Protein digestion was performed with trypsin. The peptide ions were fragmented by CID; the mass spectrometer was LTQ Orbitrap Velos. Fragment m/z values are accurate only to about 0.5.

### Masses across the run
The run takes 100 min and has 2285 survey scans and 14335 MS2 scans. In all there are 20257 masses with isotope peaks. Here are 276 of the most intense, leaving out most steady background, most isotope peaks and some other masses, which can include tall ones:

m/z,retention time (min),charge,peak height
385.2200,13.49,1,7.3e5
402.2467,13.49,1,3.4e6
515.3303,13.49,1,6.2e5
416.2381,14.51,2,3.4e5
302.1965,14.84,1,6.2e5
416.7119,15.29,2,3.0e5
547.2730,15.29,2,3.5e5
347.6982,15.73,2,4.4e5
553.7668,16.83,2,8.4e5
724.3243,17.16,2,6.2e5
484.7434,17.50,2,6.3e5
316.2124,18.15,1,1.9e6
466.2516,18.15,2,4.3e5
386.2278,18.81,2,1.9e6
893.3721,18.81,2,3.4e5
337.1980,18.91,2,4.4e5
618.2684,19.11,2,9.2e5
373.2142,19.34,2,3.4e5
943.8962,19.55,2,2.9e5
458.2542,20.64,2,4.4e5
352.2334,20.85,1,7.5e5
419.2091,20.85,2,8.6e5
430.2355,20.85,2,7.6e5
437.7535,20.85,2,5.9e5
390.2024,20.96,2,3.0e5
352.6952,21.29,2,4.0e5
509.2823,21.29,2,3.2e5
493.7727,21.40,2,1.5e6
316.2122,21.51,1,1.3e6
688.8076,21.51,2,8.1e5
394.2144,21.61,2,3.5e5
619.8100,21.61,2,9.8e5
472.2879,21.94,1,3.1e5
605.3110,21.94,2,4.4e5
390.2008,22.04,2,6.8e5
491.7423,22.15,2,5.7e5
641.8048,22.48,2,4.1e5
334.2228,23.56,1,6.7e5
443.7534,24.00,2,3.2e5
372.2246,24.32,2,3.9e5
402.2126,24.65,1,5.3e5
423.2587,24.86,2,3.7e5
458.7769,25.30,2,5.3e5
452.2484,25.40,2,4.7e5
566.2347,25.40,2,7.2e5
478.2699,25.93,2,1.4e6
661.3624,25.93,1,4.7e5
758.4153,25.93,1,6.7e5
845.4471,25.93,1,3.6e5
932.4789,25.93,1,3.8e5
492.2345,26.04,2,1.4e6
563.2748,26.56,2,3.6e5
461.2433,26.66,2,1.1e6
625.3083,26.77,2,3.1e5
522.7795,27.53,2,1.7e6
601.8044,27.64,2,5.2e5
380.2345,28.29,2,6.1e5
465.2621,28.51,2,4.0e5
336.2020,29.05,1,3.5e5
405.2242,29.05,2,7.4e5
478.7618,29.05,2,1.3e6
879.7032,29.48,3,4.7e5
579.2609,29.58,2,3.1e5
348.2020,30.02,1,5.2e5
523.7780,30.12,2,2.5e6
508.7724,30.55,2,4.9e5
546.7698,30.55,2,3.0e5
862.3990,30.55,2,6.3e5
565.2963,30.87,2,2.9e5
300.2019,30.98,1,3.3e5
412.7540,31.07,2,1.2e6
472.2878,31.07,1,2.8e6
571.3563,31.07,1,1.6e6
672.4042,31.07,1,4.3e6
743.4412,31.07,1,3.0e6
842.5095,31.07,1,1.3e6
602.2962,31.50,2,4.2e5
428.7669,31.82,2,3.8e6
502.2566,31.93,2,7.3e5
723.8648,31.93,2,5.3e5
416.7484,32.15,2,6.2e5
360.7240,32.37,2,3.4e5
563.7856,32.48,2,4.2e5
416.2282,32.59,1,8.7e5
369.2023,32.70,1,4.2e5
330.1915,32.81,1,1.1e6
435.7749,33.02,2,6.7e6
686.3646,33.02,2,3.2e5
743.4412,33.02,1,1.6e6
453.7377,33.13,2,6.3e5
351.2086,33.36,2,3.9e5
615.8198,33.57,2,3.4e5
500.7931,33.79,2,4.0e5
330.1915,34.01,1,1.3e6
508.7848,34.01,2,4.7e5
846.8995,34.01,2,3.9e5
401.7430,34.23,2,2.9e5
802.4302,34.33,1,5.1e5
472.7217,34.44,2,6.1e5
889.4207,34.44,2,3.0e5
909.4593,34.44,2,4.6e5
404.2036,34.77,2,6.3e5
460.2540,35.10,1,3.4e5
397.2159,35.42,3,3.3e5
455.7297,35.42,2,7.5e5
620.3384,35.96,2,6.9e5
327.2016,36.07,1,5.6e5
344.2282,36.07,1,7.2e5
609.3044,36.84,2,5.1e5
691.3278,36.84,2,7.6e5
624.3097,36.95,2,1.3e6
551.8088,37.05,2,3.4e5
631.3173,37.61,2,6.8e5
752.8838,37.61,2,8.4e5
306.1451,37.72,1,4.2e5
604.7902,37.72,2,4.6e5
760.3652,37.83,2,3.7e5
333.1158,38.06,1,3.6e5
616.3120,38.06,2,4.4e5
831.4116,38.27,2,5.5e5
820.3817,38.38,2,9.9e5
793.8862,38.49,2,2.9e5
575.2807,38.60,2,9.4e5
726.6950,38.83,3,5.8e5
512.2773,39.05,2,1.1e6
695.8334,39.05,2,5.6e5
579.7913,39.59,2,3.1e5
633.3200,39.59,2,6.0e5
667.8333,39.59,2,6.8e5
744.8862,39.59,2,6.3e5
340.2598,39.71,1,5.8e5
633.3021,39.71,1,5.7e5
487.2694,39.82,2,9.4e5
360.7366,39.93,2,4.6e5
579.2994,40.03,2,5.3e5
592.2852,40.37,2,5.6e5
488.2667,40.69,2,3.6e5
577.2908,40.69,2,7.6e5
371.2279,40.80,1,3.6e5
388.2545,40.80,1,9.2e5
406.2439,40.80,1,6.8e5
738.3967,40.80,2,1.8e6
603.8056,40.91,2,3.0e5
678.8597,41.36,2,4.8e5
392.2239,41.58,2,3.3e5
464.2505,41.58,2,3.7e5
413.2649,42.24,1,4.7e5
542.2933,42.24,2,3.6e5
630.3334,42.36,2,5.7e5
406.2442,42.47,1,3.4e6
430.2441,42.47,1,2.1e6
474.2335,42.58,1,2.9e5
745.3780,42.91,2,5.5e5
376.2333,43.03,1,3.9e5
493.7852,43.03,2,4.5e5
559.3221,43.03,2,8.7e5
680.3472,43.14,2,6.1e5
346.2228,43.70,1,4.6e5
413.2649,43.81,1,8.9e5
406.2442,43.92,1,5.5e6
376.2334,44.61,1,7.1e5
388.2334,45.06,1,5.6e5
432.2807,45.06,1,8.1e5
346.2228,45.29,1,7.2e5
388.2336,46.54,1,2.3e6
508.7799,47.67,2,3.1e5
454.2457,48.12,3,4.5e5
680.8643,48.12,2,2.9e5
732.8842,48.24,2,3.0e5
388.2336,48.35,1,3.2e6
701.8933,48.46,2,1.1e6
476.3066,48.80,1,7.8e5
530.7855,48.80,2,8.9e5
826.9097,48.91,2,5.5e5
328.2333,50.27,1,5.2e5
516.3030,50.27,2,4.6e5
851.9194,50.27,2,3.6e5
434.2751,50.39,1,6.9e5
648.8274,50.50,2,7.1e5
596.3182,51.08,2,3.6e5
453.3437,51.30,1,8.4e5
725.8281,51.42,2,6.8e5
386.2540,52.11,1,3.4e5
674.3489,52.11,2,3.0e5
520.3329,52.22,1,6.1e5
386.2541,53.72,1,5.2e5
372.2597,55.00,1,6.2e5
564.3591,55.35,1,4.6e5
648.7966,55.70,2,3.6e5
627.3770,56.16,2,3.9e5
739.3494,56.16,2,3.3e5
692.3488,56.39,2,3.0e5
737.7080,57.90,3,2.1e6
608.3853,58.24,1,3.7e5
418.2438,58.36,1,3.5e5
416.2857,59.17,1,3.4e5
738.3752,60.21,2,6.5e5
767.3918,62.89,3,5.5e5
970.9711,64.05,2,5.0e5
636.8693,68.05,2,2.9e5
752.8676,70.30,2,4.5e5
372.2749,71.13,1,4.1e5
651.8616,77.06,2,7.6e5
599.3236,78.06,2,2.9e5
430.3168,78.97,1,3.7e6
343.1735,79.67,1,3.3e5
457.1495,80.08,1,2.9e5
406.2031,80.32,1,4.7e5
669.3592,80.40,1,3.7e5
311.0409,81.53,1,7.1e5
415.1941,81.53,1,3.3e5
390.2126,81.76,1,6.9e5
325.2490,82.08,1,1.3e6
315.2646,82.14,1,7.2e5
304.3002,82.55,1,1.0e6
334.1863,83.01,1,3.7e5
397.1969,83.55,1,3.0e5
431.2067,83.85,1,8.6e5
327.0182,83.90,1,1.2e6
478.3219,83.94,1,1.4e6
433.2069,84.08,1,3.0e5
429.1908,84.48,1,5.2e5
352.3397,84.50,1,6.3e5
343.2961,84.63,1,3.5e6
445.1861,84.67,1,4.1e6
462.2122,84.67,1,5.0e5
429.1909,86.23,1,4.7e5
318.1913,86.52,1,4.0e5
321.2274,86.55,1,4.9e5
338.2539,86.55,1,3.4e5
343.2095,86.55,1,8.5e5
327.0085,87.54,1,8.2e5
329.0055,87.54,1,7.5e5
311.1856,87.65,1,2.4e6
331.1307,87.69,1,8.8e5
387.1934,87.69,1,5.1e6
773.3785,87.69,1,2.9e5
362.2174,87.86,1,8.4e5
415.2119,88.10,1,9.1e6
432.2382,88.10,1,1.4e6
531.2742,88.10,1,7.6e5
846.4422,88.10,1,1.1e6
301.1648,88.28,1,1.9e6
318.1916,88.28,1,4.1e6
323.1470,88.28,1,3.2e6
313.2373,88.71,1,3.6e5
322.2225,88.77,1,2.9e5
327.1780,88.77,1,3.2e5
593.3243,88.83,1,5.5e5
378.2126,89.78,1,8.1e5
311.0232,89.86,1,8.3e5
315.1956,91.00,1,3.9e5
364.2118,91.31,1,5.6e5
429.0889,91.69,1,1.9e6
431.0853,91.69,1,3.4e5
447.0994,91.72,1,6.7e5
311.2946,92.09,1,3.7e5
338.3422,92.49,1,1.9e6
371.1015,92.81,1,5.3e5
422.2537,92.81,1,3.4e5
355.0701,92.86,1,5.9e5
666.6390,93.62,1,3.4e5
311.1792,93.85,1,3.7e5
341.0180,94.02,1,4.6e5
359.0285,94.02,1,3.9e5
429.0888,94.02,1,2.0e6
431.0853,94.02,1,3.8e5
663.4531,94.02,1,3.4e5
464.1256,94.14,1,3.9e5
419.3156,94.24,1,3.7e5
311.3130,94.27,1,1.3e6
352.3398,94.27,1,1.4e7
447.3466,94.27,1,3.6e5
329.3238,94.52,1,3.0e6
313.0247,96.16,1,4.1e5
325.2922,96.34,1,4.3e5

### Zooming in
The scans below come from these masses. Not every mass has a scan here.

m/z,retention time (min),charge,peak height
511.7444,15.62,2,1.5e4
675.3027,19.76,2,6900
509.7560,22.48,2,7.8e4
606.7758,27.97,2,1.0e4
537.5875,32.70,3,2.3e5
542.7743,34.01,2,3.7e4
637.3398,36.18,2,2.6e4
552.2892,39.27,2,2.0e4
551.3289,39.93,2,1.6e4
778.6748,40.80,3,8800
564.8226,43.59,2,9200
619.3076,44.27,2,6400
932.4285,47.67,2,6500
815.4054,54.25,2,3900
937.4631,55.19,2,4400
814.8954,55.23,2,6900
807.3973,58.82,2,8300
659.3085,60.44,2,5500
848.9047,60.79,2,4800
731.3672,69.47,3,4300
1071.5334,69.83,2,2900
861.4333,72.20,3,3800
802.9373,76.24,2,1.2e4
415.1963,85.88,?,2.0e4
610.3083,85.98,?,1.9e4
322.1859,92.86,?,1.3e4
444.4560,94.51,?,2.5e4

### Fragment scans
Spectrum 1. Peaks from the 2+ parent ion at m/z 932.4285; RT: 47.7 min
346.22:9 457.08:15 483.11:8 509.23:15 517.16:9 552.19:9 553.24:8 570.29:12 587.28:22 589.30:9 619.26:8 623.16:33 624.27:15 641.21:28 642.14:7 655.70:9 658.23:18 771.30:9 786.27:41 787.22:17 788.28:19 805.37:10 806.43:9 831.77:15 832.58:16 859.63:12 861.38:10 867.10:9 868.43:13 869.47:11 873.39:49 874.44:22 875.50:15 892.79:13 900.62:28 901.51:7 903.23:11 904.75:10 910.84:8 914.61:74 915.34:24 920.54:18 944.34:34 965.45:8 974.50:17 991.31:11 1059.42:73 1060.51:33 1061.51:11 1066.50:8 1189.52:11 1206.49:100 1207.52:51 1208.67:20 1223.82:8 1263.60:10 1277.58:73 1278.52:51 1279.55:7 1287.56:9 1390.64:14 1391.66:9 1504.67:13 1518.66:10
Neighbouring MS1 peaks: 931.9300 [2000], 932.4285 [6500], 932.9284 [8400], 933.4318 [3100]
Annotation: [(346.22, "y3+"), (457.08, "b5-NH3+"), (509.23, "y4+"), (570.29, "b6-NH3+"), (587.28, "b6+"), (623.16, "y5+"), (624.27, "y5+ iso1"), (641.21, "b7-NH3+"), (642.14, "b7-NH3+ iso1"), (658.23, "b7+"), (786.27, "y6+"), (787.22, "y6+ iso1"), (788.28, "b8-NH3+ or y14++"), (805.37, "b8+"), (831.77, "y15++"), (873.39, "y7+"), (874.44, "y7+ iso1"), (903.23, "b9-NH3+"), (920.54, "b9+"), (944.34, "y8+"), (974.50, "b10-NH3+"), (991.31, "b10+"), (1059.42, "y9+"), (1060.51, "y9+ iso1"), (1189.52, "y10-NH3+"), (1206.49, "y10+"), (1207.52, "y10+ iso1"), (1277.58, "y11+"), (1278.52, "y11+ iso1"), (1390.64, "y12+"), (1391.66, "y12+ iso1"), (1504.67, "y13+"), (1518.66, "b14+")]
Candidate peptides:
  NSSANLAFDASYNYAQK (prob. 99%)

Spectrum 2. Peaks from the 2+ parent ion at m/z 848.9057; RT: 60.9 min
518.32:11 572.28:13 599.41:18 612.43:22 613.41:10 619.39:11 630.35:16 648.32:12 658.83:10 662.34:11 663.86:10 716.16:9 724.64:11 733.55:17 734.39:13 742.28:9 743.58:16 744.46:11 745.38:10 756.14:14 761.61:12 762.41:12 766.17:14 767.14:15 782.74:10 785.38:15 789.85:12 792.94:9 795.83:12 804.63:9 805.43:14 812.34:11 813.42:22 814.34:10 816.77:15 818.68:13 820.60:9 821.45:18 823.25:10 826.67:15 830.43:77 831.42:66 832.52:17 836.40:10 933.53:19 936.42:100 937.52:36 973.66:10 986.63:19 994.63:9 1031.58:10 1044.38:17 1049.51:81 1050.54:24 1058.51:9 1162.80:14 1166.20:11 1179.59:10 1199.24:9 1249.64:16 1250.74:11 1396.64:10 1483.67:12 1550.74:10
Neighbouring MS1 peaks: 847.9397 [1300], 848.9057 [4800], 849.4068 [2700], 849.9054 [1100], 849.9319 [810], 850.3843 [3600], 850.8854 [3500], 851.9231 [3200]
Annotation: [(518.32, "y5+ or b5-NH3+"), (619.39, "y6+"), (630.35, "b6-H2O+"), (648.32, "b6+"), (733.55, "a7+ or y14-H2O++"), (743.58, "b7-H2O+"), (761.61, "b7+"), (830.43, "b8-H2O+"), (936.42, "y9+"), (937.52, "y9+ iso1"), (1049.51, "y10+"), (1050.54, "y10+ iso1"), (1179.59, "b11+"), (1249.64, "y12+"), (1250.74, "y12+ iso1"), (1396.64, "y13+"), (1483.67, "y14+"), (1550.74, "b15+")]
Candidate peptides:
  NVSFSILSDDTDAGQK (prob. 99%)

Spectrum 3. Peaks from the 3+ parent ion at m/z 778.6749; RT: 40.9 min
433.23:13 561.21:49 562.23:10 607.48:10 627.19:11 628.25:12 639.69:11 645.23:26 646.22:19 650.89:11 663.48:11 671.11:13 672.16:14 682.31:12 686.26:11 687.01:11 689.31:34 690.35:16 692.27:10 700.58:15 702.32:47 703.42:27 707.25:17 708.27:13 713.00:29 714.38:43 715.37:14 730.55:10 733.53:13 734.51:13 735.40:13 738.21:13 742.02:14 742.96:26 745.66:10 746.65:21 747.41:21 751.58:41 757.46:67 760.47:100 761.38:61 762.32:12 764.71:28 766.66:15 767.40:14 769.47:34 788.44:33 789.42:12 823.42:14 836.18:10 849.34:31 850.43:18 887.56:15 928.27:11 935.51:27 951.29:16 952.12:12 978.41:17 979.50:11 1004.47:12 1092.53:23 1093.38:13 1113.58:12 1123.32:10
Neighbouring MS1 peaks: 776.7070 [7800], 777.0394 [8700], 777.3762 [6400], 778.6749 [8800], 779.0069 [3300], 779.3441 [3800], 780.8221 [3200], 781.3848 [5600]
Annotation: [(561.21, "y4+"), (562.23, "y4+ iso1"), (607.48, "b12++"), (689.31, "y5+"), (692.27, "y10++"), (700.58, "b13++"), (742.96, "y11++"), (788.44, "y6+"), (789.42, "y6+ iso1"), (823.42, "b15++"), (887.56, "b16++"), (935.51, "y7+")]
Candidate peptides:
  IGEVHDGAATM(ox)DWM(ox)VQEQER (prob. 99%)

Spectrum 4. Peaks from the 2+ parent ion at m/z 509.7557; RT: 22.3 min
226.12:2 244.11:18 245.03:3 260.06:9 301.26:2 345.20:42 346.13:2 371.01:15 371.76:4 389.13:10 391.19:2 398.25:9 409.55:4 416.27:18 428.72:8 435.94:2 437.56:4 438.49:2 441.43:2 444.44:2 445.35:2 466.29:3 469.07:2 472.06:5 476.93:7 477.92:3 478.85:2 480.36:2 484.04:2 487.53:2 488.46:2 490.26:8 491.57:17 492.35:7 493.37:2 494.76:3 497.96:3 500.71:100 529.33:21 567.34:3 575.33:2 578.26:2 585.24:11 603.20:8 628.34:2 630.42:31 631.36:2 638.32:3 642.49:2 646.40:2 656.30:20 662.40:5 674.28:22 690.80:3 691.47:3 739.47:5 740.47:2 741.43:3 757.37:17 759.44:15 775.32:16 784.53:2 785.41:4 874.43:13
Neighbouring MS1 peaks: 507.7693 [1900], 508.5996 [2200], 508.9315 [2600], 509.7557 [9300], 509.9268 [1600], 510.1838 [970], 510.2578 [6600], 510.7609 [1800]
Annotation: [(226.12, "y2-H2O+"), (244.11, "y2+"), (260.06, "b3+"), (345.20, "y3+"), (371.01, "b4-H2O+"), (389.13, "b4+"), (398.25, "y4-H2O+"), (416.27, "y4+"), (466.29, "y9++"), (472.06, "b5-H2O+"), (490.26, "b5+"), (500.71, "parent-H2O++"), (529.33, "y5+"), (585.24, "b6-H2O+"), (603.20, "b6+"), (630.42, "y6+"), (631.36, "y6+ iso1"), (656.30, "b7-H2O+"), (674.28, "b7+"), (741.43, "y7-H2O+"), (757.37, "b8-H2O+"), (759.44, "y7+"), (775.32, "b8+"), (874.43, "y8+")]
Candidate peptides:
  SGDETIATPK (prob. 99%)

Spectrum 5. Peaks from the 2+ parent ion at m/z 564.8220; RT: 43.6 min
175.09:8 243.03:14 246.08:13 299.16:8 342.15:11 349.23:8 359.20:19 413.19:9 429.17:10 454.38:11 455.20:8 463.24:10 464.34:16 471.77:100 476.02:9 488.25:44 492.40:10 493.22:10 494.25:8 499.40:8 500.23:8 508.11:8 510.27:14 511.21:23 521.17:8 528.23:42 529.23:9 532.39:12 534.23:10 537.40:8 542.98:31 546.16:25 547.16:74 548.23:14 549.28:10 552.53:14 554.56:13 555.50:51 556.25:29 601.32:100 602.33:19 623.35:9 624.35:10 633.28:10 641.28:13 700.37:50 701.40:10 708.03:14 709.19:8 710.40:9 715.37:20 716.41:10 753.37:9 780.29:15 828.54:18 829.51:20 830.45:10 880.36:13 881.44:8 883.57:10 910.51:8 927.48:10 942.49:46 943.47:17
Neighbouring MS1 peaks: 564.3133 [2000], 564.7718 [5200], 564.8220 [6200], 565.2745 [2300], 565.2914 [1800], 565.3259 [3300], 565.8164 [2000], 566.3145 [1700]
Annotation: [(175.09, "y1+"), (246.08, "y2+"), (359.20, "y3+"), (429.17, "b4+"), (471.77, "y8++"), (488.25, "y4+"), (510.27, "b5-H2O+"), (511.21, "b5-NH3+"), (528.23, "b5+"), (529.23, "b5+ iso1"), (555.50, "parent-H2O++"), (601.32, "y5+"), (602.33, "y5+ iso1"), (623.35, "b6-H2O+"), (641.28, "b6+"), (700.37, "y6+"), (701.40, "y6+ iso1"), (753.37, "b7-NH3+"), (828.54, "y7+"), (883.57, "b8+"), (942.49, "y8+"), (943.47, "y8+ iso1")]
Candidate peptides:
  SVNQVLEIAR (prob. 99%)

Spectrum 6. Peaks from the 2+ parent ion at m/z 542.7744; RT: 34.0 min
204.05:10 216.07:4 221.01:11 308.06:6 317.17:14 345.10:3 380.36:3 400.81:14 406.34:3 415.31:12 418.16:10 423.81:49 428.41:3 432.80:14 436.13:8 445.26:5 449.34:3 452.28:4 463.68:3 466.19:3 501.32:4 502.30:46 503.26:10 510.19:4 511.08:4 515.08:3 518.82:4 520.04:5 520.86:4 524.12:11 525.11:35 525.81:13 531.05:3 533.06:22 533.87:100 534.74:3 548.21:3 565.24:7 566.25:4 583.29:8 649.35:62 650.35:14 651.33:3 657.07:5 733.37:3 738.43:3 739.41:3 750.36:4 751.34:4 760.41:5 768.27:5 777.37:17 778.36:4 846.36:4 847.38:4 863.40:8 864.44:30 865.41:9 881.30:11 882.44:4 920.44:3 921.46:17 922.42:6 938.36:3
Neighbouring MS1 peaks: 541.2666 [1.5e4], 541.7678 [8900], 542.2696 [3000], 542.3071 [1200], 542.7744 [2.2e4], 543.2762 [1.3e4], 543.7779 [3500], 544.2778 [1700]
Annotation: [(204.05, "y2+"), (221.01, "b2+"), (308.06, "b3+"), (317.17, "y3+"), (418.16, "b4-H2O+"), (423.81, "y8-H2O++"), (432.80, "y8++"), (436.13, "b4+"), (445.26, "y4+"), (502.30, "y5+"), (503.26, "y5+ iso1"), (533.87, "parent-H2O++"), (565.24, "b5-H2O+"), (583.29, "b5+"), (649.35, "y6+"), (650.35, "y6+ iso1"), (750.36, "b7-H2O+"), (751.34, "b7-NH3+"), (760.41, "y7-NH3+"), (768.27, "b7+"), (777.37, "y7+"), (778.36, "y7+ iso1"), (846.36, "y8-H2O+"), (847.38, "y8-NH3+"), (863.40, "b8-H2O+"), (864.44, "y8+"), (865.41, "y8+ iso1"), (881.30, "b8+"), (882.44, "b8+ iso1"), (920.44, "b9-H2O+"), (921.46, "y9+"), (922.42, "y9+ iso1"), (938.36, "b9+")]
Candidate peptides:
  YGSQFGQLGK (prob. 99%)

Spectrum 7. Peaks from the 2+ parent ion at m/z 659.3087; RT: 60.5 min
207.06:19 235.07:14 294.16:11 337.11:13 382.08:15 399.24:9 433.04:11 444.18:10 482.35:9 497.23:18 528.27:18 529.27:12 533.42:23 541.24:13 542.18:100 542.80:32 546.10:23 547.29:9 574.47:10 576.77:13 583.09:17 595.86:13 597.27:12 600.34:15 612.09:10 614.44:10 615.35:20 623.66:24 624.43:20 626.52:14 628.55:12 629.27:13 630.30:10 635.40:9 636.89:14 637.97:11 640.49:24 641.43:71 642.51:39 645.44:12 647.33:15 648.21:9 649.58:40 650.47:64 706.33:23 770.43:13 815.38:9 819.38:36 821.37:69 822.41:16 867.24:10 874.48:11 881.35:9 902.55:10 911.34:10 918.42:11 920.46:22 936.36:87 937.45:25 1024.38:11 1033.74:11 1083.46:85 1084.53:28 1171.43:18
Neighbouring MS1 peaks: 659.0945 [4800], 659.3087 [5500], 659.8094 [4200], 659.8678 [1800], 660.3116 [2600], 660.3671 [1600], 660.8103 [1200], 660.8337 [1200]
Annotation: [(207.06, "a2+"), (235.07, "b2+"), (294.16, "y2+"), (382.08, "b3+"), (497.23, "b4+"), (542.18, "y9++"), (612.09, "b5+"), (650.47, "parent-H2O++"), (706.33, "y6+"), (821.37, "y7+"), (822.41, "y7+ iso1"), (911.34, "b8+"), (918.42, "y8-H2O+"), (936.36, "y8+"), (937.45, "y8+ iso1"), (1024.38, "b9+"), (1083.46, "y9+"), (1084.53, "y9+ iso1"), (1171.43, "b10+")]
Candidate peptides:
  AYFDN(deam)GNQIFK (prob. 99%)

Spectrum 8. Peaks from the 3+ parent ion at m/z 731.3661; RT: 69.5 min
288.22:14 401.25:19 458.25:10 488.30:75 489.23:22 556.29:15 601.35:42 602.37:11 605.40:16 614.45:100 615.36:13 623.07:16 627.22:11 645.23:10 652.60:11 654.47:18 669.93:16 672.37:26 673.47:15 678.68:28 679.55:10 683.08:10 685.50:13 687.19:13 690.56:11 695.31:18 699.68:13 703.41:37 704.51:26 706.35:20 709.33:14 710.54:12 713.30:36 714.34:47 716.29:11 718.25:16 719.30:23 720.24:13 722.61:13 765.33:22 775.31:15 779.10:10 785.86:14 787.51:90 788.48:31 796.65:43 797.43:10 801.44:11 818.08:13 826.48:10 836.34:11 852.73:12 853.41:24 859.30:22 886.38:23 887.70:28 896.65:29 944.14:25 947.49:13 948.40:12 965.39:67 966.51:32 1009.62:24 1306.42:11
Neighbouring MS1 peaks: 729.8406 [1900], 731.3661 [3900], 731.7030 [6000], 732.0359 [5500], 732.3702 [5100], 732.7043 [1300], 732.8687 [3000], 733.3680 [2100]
Annotation: [(288.22, "y2+"), (401.25, "y3+"), (458.25, "b4-H2O+"), (488.30, "y4+"), (489.23, "y4+ iso1"), (601.35, "y5+"), (602.37, "y5+ iso1"), (614.45, "y11++"), (669.93, "y12-H2O++"), (672.37, "y6+"), (673.47, "y6+ iso1"), (678.68, "y12++"), (703.41, "b12++"), (785.86, "y14++"), (787.51, "y7+"), (788.48, "y7+ iso1"), (796.65, "b14++"), (836.34, "b7+"), (886.38, "y8+"), (896.65, "b16++"), (944.14, "b17-H2O++"), (965.39, "b8+"), (966.51, "b8+ iso1"), (1009.62, "b18++"), (1306.42, "b11+")]
Candidate peptides:
  FQTVM(ox)VNEPDEVDAISILR (prob. 99%)

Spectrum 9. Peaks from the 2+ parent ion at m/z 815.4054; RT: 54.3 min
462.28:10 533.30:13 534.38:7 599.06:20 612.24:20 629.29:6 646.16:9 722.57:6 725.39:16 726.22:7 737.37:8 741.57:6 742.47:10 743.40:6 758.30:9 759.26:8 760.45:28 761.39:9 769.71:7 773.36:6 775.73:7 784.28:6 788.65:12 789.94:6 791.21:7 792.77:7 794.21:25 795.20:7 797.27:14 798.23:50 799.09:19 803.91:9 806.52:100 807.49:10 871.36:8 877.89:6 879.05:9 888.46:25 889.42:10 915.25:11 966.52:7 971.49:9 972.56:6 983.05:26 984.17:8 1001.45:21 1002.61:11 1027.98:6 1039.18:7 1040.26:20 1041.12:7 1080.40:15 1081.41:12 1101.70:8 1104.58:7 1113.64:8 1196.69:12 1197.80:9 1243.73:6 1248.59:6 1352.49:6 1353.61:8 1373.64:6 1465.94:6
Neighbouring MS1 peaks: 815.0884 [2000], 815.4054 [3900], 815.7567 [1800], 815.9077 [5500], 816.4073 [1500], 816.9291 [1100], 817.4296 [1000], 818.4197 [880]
Annotation: [(462.28, "y4+"), (533.30, "y5+"), (612.24, "b5-NH3+"), (629.29, "b5+"), (725.39, "b6-NH3+"), (726.22, "b6-NH3+ iso1"), (760.45, "y7+"), (761.39, "y7+ iso1"), (806.52, "parent-H2O++"), (888.46, "y8+"), (889.42, "y8+ iso1"), (966.52, "b8-H2O+"), (1001.45, "y9+"), (1002.61, "y9+ iso1"), (1243.73, "y11+"), (1353.61, "b12-NH3+")]
Candidate peptides:
  QEENQLQNLASDLK (prob. 99%)

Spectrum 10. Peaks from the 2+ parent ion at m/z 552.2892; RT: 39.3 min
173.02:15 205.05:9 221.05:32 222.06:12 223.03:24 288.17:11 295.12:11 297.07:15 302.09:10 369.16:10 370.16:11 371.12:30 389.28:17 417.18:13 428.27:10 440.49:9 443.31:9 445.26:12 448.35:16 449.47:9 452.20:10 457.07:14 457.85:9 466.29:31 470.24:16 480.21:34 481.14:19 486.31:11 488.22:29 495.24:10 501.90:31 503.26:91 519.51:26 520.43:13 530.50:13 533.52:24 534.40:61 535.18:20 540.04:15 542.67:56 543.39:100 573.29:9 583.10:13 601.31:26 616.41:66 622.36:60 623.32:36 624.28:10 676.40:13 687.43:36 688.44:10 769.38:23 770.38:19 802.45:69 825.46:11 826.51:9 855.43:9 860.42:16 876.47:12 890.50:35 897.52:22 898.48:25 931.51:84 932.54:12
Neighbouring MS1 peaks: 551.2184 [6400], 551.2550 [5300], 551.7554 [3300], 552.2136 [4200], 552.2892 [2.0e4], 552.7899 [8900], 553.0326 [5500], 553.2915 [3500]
Annotation: [(173.02, "b2+"), (288.17, "y2+"), (302.09, "b3+"), (389.28, "y3+"), (417.18, "b4+"), (466.29, "y8++"), (470.24, "b5-H2O+"), (486.31, "y4-NH3+"), (488.22, "b5+"), (501.90, "y9++"), (503.26, "y4+"), (543.39, "parent-H2O++"), (601.31, "b6+"), (616.41, "y5+"), (687.43, "y6+"), (688.44, "y6+ iso1"), (802.45, "y7+"), (931.51, "y8+"), (932.54, "y8+ iso1")]
Candidate peptides:
  TAEDAINTLR (prob. 99%)

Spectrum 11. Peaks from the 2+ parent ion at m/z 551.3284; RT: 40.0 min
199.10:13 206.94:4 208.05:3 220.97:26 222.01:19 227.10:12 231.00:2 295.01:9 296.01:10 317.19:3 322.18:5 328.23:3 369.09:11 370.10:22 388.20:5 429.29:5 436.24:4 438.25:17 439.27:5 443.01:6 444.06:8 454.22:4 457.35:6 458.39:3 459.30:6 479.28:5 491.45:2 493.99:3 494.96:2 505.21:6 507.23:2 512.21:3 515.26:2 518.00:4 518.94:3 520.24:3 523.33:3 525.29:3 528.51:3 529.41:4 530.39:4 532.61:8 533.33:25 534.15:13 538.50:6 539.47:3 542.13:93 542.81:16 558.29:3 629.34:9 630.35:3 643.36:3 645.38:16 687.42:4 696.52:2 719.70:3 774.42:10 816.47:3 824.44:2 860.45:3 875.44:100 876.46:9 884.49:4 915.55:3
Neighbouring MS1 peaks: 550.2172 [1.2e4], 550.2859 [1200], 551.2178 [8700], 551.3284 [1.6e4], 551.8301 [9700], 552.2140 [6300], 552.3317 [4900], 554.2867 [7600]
Annotation: [(199.10, "a2+"), (227.10, "b2+"), (317.19, "y3+"), (328.23, "b3+"), (388.20, "y4+"), (429.29, "a4+"), (438.25, "y9++"), (457.35, "b4+"), (459.30, "y5+"), (542.13, "parent-H2O++"), (643.36, "b6+"), (645.38, "y7+"), (774.42, "y8+"), (875.44, "y9+"), (876.46, "y9+ iso1"), (884.49, "b9+")]
Candidate peptides:
  LITEVSAAVAK (prob. 99%)

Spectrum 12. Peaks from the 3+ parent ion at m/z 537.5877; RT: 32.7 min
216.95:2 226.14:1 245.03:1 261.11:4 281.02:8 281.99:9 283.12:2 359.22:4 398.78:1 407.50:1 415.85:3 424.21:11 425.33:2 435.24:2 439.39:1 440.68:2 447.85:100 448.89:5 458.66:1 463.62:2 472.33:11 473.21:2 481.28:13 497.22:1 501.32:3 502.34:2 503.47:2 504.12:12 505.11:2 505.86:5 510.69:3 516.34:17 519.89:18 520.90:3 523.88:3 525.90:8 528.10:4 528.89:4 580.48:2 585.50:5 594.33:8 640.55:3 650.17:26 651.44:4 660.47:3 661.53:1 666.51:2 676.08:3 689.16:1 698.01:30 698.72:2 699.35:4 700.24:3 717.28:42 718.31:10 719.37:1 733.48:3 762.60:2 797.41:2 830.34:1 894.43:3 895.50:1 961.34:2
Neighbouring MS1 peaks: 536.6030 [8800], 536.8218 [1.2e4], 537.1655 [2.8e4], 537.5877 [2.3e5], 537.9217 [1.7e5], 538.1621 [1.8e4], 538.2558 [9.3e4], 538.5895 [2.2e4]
Annotation: [(216.95, "b2+"), (261.11, "y2+"), (359.22, "b6++"), (424.21, "y3+"), (425.33, "y3+ iso1"), (447.85, "y7++"), (472.33, "b8-H2O++"), (481.28, "b8++"), (594.33, "b10++"), (640.55, "y10++"), (650.17, "y5+"), (698.01, "y11++"), (717.28, "b6+"), (718.31, "b6+ iso1"), (894.43, "y7+"), (895.50, "y7+ iso1")]
Candidate peptides:
  SEDRNDPM(ox)LLYNK (prob. 99%)

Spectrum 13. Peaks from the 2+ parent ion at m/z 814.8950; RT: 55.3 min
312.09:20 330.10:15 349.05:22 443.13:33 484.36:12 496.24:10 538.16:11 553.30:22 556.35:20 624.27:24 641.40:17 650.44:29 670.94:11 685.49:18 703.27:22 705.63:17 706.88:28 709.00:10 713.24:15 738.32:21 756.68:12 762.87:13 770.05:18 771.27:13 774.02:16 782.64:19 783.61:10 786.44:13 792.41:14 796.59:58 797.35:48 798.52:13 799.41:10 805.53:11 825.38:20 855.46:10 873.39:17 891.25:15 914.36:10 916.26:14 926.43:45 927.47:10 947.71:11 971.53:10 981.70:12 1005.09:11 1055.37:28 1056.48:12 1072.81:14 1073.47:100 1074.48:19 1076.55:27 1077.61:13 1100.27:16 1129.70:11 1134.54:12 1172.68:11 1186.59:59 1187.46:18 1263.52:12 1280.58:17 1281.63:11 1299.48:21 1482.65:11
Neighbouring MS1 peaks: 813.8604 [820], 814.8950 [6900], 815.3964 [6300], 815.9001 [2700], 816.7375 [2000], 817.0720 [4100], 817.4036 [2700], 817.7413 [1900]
Annotation: [(312.09, "b3-H2O+"), (330.10, "b3+"), (349.05, "y3+"), (443.13, "b4+"), (496.24, "y4+"), (553.30, "y5+"), (556.35, "b5+"), (624.27, "y6+"), (650.44, "y12++"), (703.27, "b6+"), (706.88, "y13++"), (738.32, "y7+"), (786.44, "b7-H2O+"), (825.38, "y8+"), (873.39, "b8-H2O+"), (926.43, "y9+"), (927.47, "y9+ iso1"), (1073.47, "y10+"), (1074.48, "y10+ iso1"), (1076.55, "b10+"), (1077.61, "b10+ iso1"), (1186.59, "y11+"), (1187.46, "y11+ iso1"), (1263.52, "b12-NH3+"), (1280.58, "b12+"), (1299.48, "y12+"), (1482.65, "b14+")]
Candidate peptides:
  DTILIM(ox)TSNAGFSDK (prob. 99%)

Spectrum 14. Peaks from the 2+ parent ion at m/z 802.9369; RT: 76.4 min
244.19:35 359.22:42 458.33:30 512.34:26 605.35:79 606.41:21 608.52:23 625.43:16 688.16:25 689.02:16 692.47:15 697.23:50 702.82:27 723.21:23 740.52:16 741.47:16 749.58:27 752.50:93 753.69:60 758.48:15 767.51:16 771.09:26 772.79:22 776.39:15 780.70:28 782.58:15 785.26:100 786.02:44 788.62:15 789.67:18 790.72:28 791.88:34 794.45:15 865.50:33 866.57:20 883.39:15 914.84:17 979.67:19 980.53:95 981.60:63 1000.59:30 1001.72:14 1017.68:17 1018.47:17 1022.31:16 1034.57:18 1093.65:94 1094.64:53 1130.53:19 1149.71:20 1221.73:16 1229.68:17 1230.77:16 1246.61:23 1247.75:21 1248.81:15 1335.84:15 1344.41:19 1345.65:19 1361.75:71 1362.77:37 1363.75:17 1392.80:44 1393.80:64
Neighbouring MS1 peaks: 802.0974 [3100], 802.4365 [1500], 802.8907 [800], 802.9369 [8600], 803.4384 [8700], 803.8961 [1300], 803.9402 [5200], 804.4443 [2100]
Annotation: [(244.19, "y2+"), (359.22, "y3+"), (458.33, "y4+"), (512.34, "b5+"), (605.35, "y5+"), (606.41, "y5+ iso1"), (608.52, "b6-NH3+"), (625.43, "b6+"), (697.23, "y12++"), (740.52, "b7+"), (752.50, "y6+"), (865.50, "y7+"), (866.57, "y7+ iso1"), (980.53, "y8+"), (981.60, "y8+ iso1"), (1000.59, "b9+"), (1001.72, "b9+ iso1"), (1093.65, "y9+"), (1094.64, "y9+ iso1"), (1130.53, "b10-NH3+"), (1221.73, "y10+"), (1229.68, "b11-NH3+"), (1230.77, "b11-NH3+ iso1"), (1246.61, "b11+"), (1247.75, "b11+ iso1"), (1335.84, "y11+"), (1361.75, "b12+"), (1362.77, "b12+ iso1"), (1392.80, "y12+")]
Candidate peptides:
  VIGNQLDLFFVDPK (prob. 99%)

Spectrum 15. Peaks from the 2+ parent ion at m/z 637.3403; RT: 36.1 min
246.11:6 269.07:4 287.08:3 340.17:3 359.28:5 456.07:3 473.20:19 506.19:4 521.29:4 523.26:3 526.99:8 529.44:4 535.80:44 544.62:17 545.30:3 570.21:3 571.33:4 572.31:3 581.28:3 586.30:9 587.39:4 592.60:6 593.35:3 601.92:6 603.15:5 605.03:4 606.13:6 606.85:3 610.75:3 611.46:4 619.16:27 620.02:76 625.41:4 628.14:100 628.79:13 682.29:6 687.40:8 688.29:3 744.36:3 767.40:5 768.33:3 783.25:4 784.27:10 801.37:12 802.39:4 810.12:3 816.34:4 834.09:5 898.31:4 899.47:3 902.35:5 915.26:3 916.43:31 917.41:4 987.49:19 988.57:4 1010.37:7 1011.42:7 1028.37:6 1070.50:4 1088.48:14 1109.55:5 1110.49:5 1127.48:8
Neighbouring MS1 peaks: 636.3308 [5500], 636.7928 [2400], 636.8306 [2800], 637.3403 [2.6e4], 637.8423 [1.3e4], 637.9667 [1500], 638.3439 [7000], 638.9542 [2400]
Annotation: [(246.11, "y2+"), (269.07, "b3-H2O+"), (287.08, "b3+"), (340.17, "b4-H2O+"), (359.28, "y3+"), (456.07, "b5-NH3+"), (473.20, "y4+ or b5+"), (535.80, "y10-H2O++"), (544.62, "y10++"), (570.21, "b6-NH3+"), (586.30, "y5+"), (587.39, "y5+ iso1"), (628.14, "parent-H2O++"), (687.40, "y6+"), (783.25, "b8-H2O+"), (784.27, "b8-NH3+"), (801.37, "y7+"), (802.39, "y7+ iso1"), (898.31, "b9-NH3+"), (915.26, "b9+"), (916.43, "y8+"), (917.41, "y8+ iso1"), (987.49, "y9+"), (988.57, "y9+ iso1"), (1010.37, "b10-H2O+"), (1011.42, "b10-NH3+"), (1028.37, "b10+"), (1070.50, "y10-H2O+"), (1088.48, "y10+"), (1109.55, "b11-H2O+"), (1110.49, "b11-NH3+"), (1127.48, "b11+")]
Candidate peptides:
  ANTADNTLNIVK (prob. 99%)

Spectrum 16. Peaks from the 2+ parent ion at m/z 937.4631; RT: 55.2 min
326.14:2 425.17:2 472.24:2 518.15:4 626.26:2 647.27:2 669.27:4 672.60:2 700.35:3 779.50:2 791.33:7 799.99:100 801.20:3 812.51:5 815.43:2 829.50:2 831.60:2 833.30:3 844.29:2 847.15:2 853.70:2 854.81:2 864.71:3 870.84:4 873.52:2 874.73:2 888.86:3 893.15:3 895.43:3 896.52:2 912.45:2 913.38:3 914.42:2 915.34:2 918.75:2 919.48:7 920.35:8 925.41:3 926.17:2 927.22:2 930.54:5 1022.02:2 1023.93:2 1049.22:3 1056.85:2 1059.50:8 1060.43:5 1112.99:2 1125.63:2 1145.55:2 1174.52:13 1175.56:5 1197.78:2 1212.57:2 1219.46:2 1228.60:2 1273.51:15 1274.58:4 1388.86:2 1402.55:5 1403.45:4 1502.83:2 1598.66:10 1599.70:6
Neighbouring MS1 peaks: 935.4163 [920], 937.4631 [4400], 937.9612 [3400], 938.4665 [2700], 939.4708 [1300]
Annotation: [(472.24, "b4+"), (518.15, "y4+"), (647.27, "y5+"), (700.35, "b6+"), (799.99, "y14++"), (833.30, "y7+"), (854.81, "y15-H2O++"), (912.45, "y8-H2O+"), (913.38, "y8-NH3+"), (914.42, "y8-NH3+ iso1"), (930.54, "y8+"), (1059.50, "y9+"), (1060.43, "y9+ iso1"), (1174.52, "y10+"), (1175.56, "y10+ iso1"), (1273.51, "y11+"), (1274.58, "y11+ iso1"), (1402.55, "y12+"), (1403.45, "y12+ iso1"), (1598.66, "y14+"), (1599.70, "y14+ iso1")]
Candidate peptides:
  FQPVEVDEPSVEETIR (prob. 99%)

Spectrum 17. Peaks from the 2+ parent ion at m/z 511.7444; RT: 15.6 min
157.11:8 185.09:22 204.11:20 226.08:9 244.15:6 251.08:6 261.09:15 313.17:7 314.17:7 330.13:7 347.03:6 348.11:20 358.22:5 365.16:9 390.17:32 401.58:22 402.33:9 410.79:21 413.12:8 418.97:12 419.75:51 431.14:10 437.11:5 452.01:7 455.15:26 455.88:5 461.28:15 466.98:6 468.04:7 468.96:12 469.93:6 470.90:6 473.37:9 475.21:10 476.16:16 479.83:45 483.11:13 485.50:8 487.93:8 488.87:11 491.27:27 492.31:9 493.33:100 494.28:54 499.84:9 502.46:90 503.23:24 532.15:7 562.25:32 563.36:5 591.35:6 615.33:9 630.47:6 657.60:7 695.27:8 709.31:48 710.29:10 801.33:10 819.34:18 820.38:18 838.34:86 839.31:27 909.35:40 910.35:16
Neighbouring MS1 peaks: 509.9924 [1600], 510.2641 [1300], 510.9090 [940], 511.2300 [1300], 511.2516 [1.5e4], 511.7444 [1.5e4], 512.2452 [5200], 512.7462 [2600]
Annotation: [(157.11, "a2+"), (185.09, "b2+"), (204.11, "y2+"), (314.17, "b3+"), (390.17, "y4+"), (419.75, "y8++"), (455.15, "y9++"), (461.28, "b4+"), (491.27, "y5+"), (492.31, "y5+ iso1"), (502.46, "parent-H2O++"), (532.15, "b5+"), (562.25, "y6+"), (563.36, "y6+ iso1"), (615.33, "b6-H2O+"), (709.31, "y7+"), (710.29, "y7+ iso1"), (801.33, "b8-H2O+"), (819.34, "b8+"), (838.34, "y8+"), (839.31, "y8+ iso1"), (909.35, "y9+"), (910.35, "y9+ iso1")]
Candidate peptides:
  IAEM(ox)ATGEGK (prob. 99%)

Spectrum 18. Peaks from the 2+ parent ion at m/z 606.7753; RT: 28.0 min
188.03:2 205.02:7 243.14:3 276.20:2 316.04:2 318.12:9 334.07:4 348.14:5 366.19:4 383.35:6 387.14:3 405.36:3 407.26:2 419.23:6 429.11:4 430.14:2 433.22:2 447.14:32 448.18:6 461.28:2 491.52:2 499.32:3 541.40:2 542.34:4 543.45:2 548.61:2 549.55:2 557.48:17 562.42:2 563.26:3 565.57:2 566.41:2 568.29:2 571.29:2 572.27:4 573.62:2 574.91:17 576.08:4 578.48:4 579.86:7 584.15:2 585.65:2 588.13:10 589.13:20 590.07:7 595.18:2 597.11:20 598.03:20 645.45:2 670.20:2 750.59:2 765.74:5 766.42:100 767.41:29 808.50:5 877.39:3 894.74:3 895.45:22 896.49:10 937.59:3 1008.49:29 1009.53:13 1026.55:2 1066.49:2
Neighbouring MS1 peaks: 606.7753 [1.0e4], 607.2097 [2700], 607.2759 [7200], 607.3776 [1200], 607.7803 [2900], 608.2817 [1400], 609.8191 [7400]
Annotation: [(205.02, "b2+"), (276.20, "y2+"), (318.12, "b3+"), (387.14, "y3-H2O+"), (419.23, "a4+"), (429.11, "b4-H2O+"), (447.14, "b4+"), (568.29, "y4+"), (766.42, "y6+"), (767.41, "y6+ iso1"), (808.50, "b7+"), (877.39, "y7-H2O+"), (895.45, "y7+"), (896.49, "y7+ iso1"), (1008.49, "y8+"), (1009.53, "y8+ iso1"), (1066.49, "b9+")]
Candidate peptides:
  GM(ox)LEPTYEEK (prob. 99%)

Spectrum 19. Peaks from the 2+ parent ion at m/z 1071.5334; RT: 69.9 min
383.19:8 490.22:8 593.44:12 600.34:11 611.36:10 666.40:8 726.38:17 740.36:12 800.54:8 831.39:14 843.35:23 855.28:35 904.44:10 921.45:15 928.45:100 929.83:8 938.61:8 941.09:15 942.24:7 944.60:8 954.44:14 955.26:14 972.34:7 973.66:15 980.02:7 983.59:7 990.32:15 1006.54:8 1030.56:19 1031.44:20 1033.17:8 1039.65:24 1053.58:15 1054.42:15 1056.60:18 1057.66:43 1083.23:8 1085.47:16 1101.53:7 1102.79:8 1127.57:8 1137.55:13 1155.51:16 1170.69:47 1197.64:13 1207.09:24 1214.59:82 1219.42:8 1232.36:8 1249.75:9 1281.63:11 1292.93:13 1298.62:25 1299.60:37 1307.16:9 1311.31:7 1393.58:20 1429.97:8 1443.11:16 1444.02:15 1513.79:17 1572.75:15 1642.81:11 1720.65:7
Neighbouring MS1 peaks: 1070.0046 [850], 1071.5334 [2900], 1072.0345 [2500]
Annotation: [(383.19, "b4-H2O+"), (611.36, "b6-H2O+"), (726.38, "b7-H2O+ or y8-H2O+"), (831.39, "y9+"), (843.35, "b8+"), (928.45, "y10+"), (944.60, "a9+"), (954.44, "b9-H2O+"), (972.34, "b9+"), (1057.66, "y11+"), (1085.47, "b10+"), (1170.69, "y12+"), (1214.59, "b11+"), (1281.63, "y13-H2O+"), (1299.60, "y13+"), (1513.79, "y15+"), (1642.81, "y16+")]
Candidate peptides:
  SIAEVEDVELEPSLGN(deam)GGLGR (prob. 80%)

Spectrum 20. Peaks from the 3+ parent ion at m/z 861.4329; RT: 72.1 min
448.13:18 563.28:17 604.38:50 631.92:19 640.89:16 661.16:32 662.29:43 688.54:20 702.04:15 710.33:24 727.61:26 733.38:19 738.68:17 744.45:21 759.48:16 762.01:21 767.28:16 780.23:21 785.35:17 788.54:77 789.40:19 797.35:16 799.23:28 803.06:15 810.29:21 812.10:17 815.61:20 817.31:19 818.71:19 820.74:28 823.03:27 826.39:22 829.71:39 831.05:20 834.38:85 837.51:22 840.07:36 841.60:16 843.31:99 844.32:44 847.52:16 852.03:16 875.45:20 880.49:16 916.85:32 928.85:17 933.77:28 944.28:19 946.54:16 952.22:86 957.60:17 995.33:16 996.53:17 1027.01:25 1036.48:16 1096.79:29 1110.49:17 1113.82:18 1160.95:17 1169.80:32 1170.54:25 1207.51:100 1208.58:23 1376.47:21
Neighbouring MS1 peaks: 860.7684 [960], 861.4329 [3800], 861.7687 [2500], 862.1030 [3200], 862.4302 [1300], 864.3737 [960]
Annotation: [(448.13, "y4+"), (563.28, "y5+"), (604.38, "y11++"), (631.92, "b12++"), (661.16, "y12++"), (662.29, "y6+"), (688.54, "b13++"), (733.38, "y7+"), (818.71, "b15++"), (834.38, "y8+"), (952.22, "b18-H2O++"), (1027.01, "y19++"), (1096.79, "b21++"), (1110.49, "y10+"), (1170.54, "y22++ or b22++"), (1207.51, "y11+"), (1208.58, "y11+ iso1")]
Candidate peptides:
  IELSSSTSTEINLPYITAVDGM(ox)PK (prob. 90%)

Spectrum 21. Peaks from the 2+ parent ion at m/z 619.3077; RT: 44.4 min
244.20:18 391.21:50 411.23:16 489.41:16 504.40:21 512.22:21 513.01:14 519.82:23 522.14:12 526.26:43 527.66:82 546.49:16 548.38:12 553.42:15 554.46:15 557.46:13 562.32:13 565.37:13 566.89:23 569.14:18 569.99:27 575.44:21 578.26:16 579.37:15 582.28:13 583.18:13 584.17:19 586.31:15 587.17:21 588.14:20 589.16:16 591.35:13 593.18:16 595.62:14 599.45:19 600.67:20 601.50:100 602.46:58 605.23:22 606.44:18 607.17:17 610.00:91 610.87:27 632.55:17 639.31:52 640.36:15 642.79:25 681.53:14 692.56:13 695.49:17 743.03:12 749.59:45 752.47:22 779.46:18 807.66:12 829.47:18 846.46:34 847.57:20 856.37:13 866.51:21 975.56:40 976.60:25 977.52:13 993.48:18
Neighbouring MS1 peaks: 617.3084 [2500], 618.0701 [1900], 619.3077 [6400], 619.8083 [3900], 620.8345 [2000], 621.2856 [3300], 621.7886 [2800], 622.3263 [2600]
Annotation: [(244.20, "y2+"), (391.21, "b3+ or y3+"), (504.40, "y4+"), (587.17, "b5-H2O+"), (605.23, "b5+"), (610.00, "parent-H2O++"), (632.55, "y5+"), (829.47, "y7-NH3+ or b7-NH3+"), (846.46, "y7+"), (847.57, "y7+ iso1"), (975.56, "y8+"), (976.60, "y8+ iso1"), (993.48, "b8+")]
Candidate peptides:
  NM(ox)EDVQIFPK selected as M+1 (prob. 90%)

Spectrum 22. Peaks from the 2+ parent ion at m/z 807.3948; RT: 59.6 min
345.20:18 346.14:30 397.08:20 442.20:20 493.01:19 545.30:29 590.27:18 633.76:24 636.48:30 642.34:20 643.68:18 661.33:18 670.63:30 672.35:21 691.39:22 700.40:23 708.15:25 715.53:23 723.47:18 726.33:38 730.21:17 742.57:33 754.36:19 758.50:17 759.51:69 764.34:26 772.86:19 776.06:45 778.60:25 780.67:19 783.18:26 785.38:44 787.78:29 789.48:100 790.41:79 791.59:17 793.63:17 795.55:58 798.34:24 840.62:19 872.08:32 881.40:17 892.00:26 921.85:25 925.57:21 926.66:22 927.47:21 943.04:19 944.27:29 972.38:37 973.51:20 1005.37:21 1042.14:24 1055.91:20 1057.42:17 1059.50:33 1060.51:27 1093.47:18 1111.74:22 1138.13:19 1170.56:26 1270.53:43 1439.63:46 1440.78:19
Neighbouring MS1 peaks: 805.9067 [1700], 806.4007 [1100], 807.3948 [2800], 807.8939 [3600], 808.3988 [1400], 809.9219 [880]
Annotation: [(642.34, "y12++"), (926.66, "y9+"), (1057.42, "y10+"), (1170.56, "y11+")]
Candidate peptides:
  DTILIMTSNAGFSDK selected as M+1 (prob. 35%)

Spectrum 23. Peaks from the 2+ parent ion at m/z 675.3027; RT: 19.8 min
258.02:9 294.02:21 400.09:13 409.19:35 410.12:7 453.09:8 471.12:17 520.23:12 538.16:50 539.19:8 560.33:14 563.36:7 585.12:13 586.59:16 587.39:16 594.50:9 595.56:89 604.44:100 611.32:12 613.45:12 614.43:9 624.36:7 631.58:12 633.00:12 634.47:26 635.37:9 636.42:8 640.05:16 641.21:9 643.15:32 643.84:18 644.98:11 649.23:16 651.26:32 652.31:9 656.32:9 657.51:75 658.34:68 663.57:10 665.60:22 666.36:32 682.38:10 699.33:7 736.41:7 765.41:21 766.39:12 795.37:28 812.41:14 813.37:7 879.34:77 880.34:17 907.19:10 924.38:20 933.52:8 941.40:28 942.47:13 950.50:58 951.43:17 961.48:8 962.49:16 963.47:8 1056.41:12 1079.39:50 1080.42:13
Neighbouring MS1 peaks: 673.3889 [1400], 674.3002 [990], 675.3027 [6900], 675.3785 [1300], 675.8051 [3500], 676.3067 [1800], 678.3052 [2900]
Annotation: [(294.02, "y2+"), (400.09, "b4+"), (409.19, "y3+"), (410.12, "y3+ iso1"), (453.09, "b5-H2O+"), (471.12, "b5+"), (538.16, "y4+"), (539.19, "y4+ iso1"), (585.12, "b6+"), (604.44, "y10++"), (651.26, "y5+"), (652.31, "y5+ iso1"), (666.36, "parent-H2O++"), (699.33, "b7+"), (765.41, "y6+"), (766.39, "y6+ iso1"), (795.37, "b8-NH3+"), (812.41, "b8+"), (813.37, "b8+ iso1"), (879.34, "y7+"), (880.34, "y7+ iso1"), (924.38, "b9-NH3+"), (941.40, "b9+"), (942.47, "b9+ iso1"), (950.50, "y8+"), (951.43, "y8+ iso1"), (1056.41, "b10+"), (1079.39, "y9+"), (1080.42, "y9+ iso1")]
Candidate peptides:
  AAQEANNLEDM(ox)K (prob. 99%)

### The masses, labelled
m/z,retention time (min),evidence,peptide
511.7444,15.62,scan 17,IAEM(ox)ATGEGK
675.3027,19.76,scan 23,AAQEANNLEDM(ox)K
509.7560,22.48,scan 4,SGDETIATPK
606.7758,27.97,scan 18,GM(ox)LEPTYEEK
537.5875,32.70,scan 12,SEDRNDPM(ox)LLYNK
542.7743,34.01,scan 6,YGSQFGQLGK
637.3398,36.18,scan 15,ANTADNTLNIVK
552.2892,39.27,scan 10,TAEDAINTLR
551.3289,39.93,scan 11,LITEVSAAVAK
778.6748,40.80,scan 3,IGEVHDGAATM(ox)DWM(ox)VQEQER
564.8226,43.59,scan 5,SVNQVLEIAR
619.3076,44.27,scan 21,NM(ox)EDVQIFPK selected as M+1
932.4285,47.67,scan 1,NSSANLAFDASYNYAQK
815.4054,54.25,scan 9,QEENQLQNLASDLK
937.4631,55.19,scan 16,FQPVEVDEPSVEETIR
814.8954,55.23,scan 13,DTILIM(ox)TSNAGFSDK
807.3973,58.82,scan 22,DTILIMTSNAGFSDK selected as M+1 (only a guess)
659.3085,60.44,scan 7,AYFDN(deam)GNQIFK
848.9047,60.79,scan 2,NVSFSILSDDTDAGQK
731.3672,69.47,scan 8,FQTVM(ox)VNEPDEVDAISILR
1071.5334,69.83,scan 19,SIAEVEDVELEPSLGN(deam)GGLGR (uncertain)
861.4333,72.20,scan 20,IELSSSTSTEINLPYITAVDGM(ox)PK
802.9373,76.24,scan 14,VIGNQLDLFFVDPK
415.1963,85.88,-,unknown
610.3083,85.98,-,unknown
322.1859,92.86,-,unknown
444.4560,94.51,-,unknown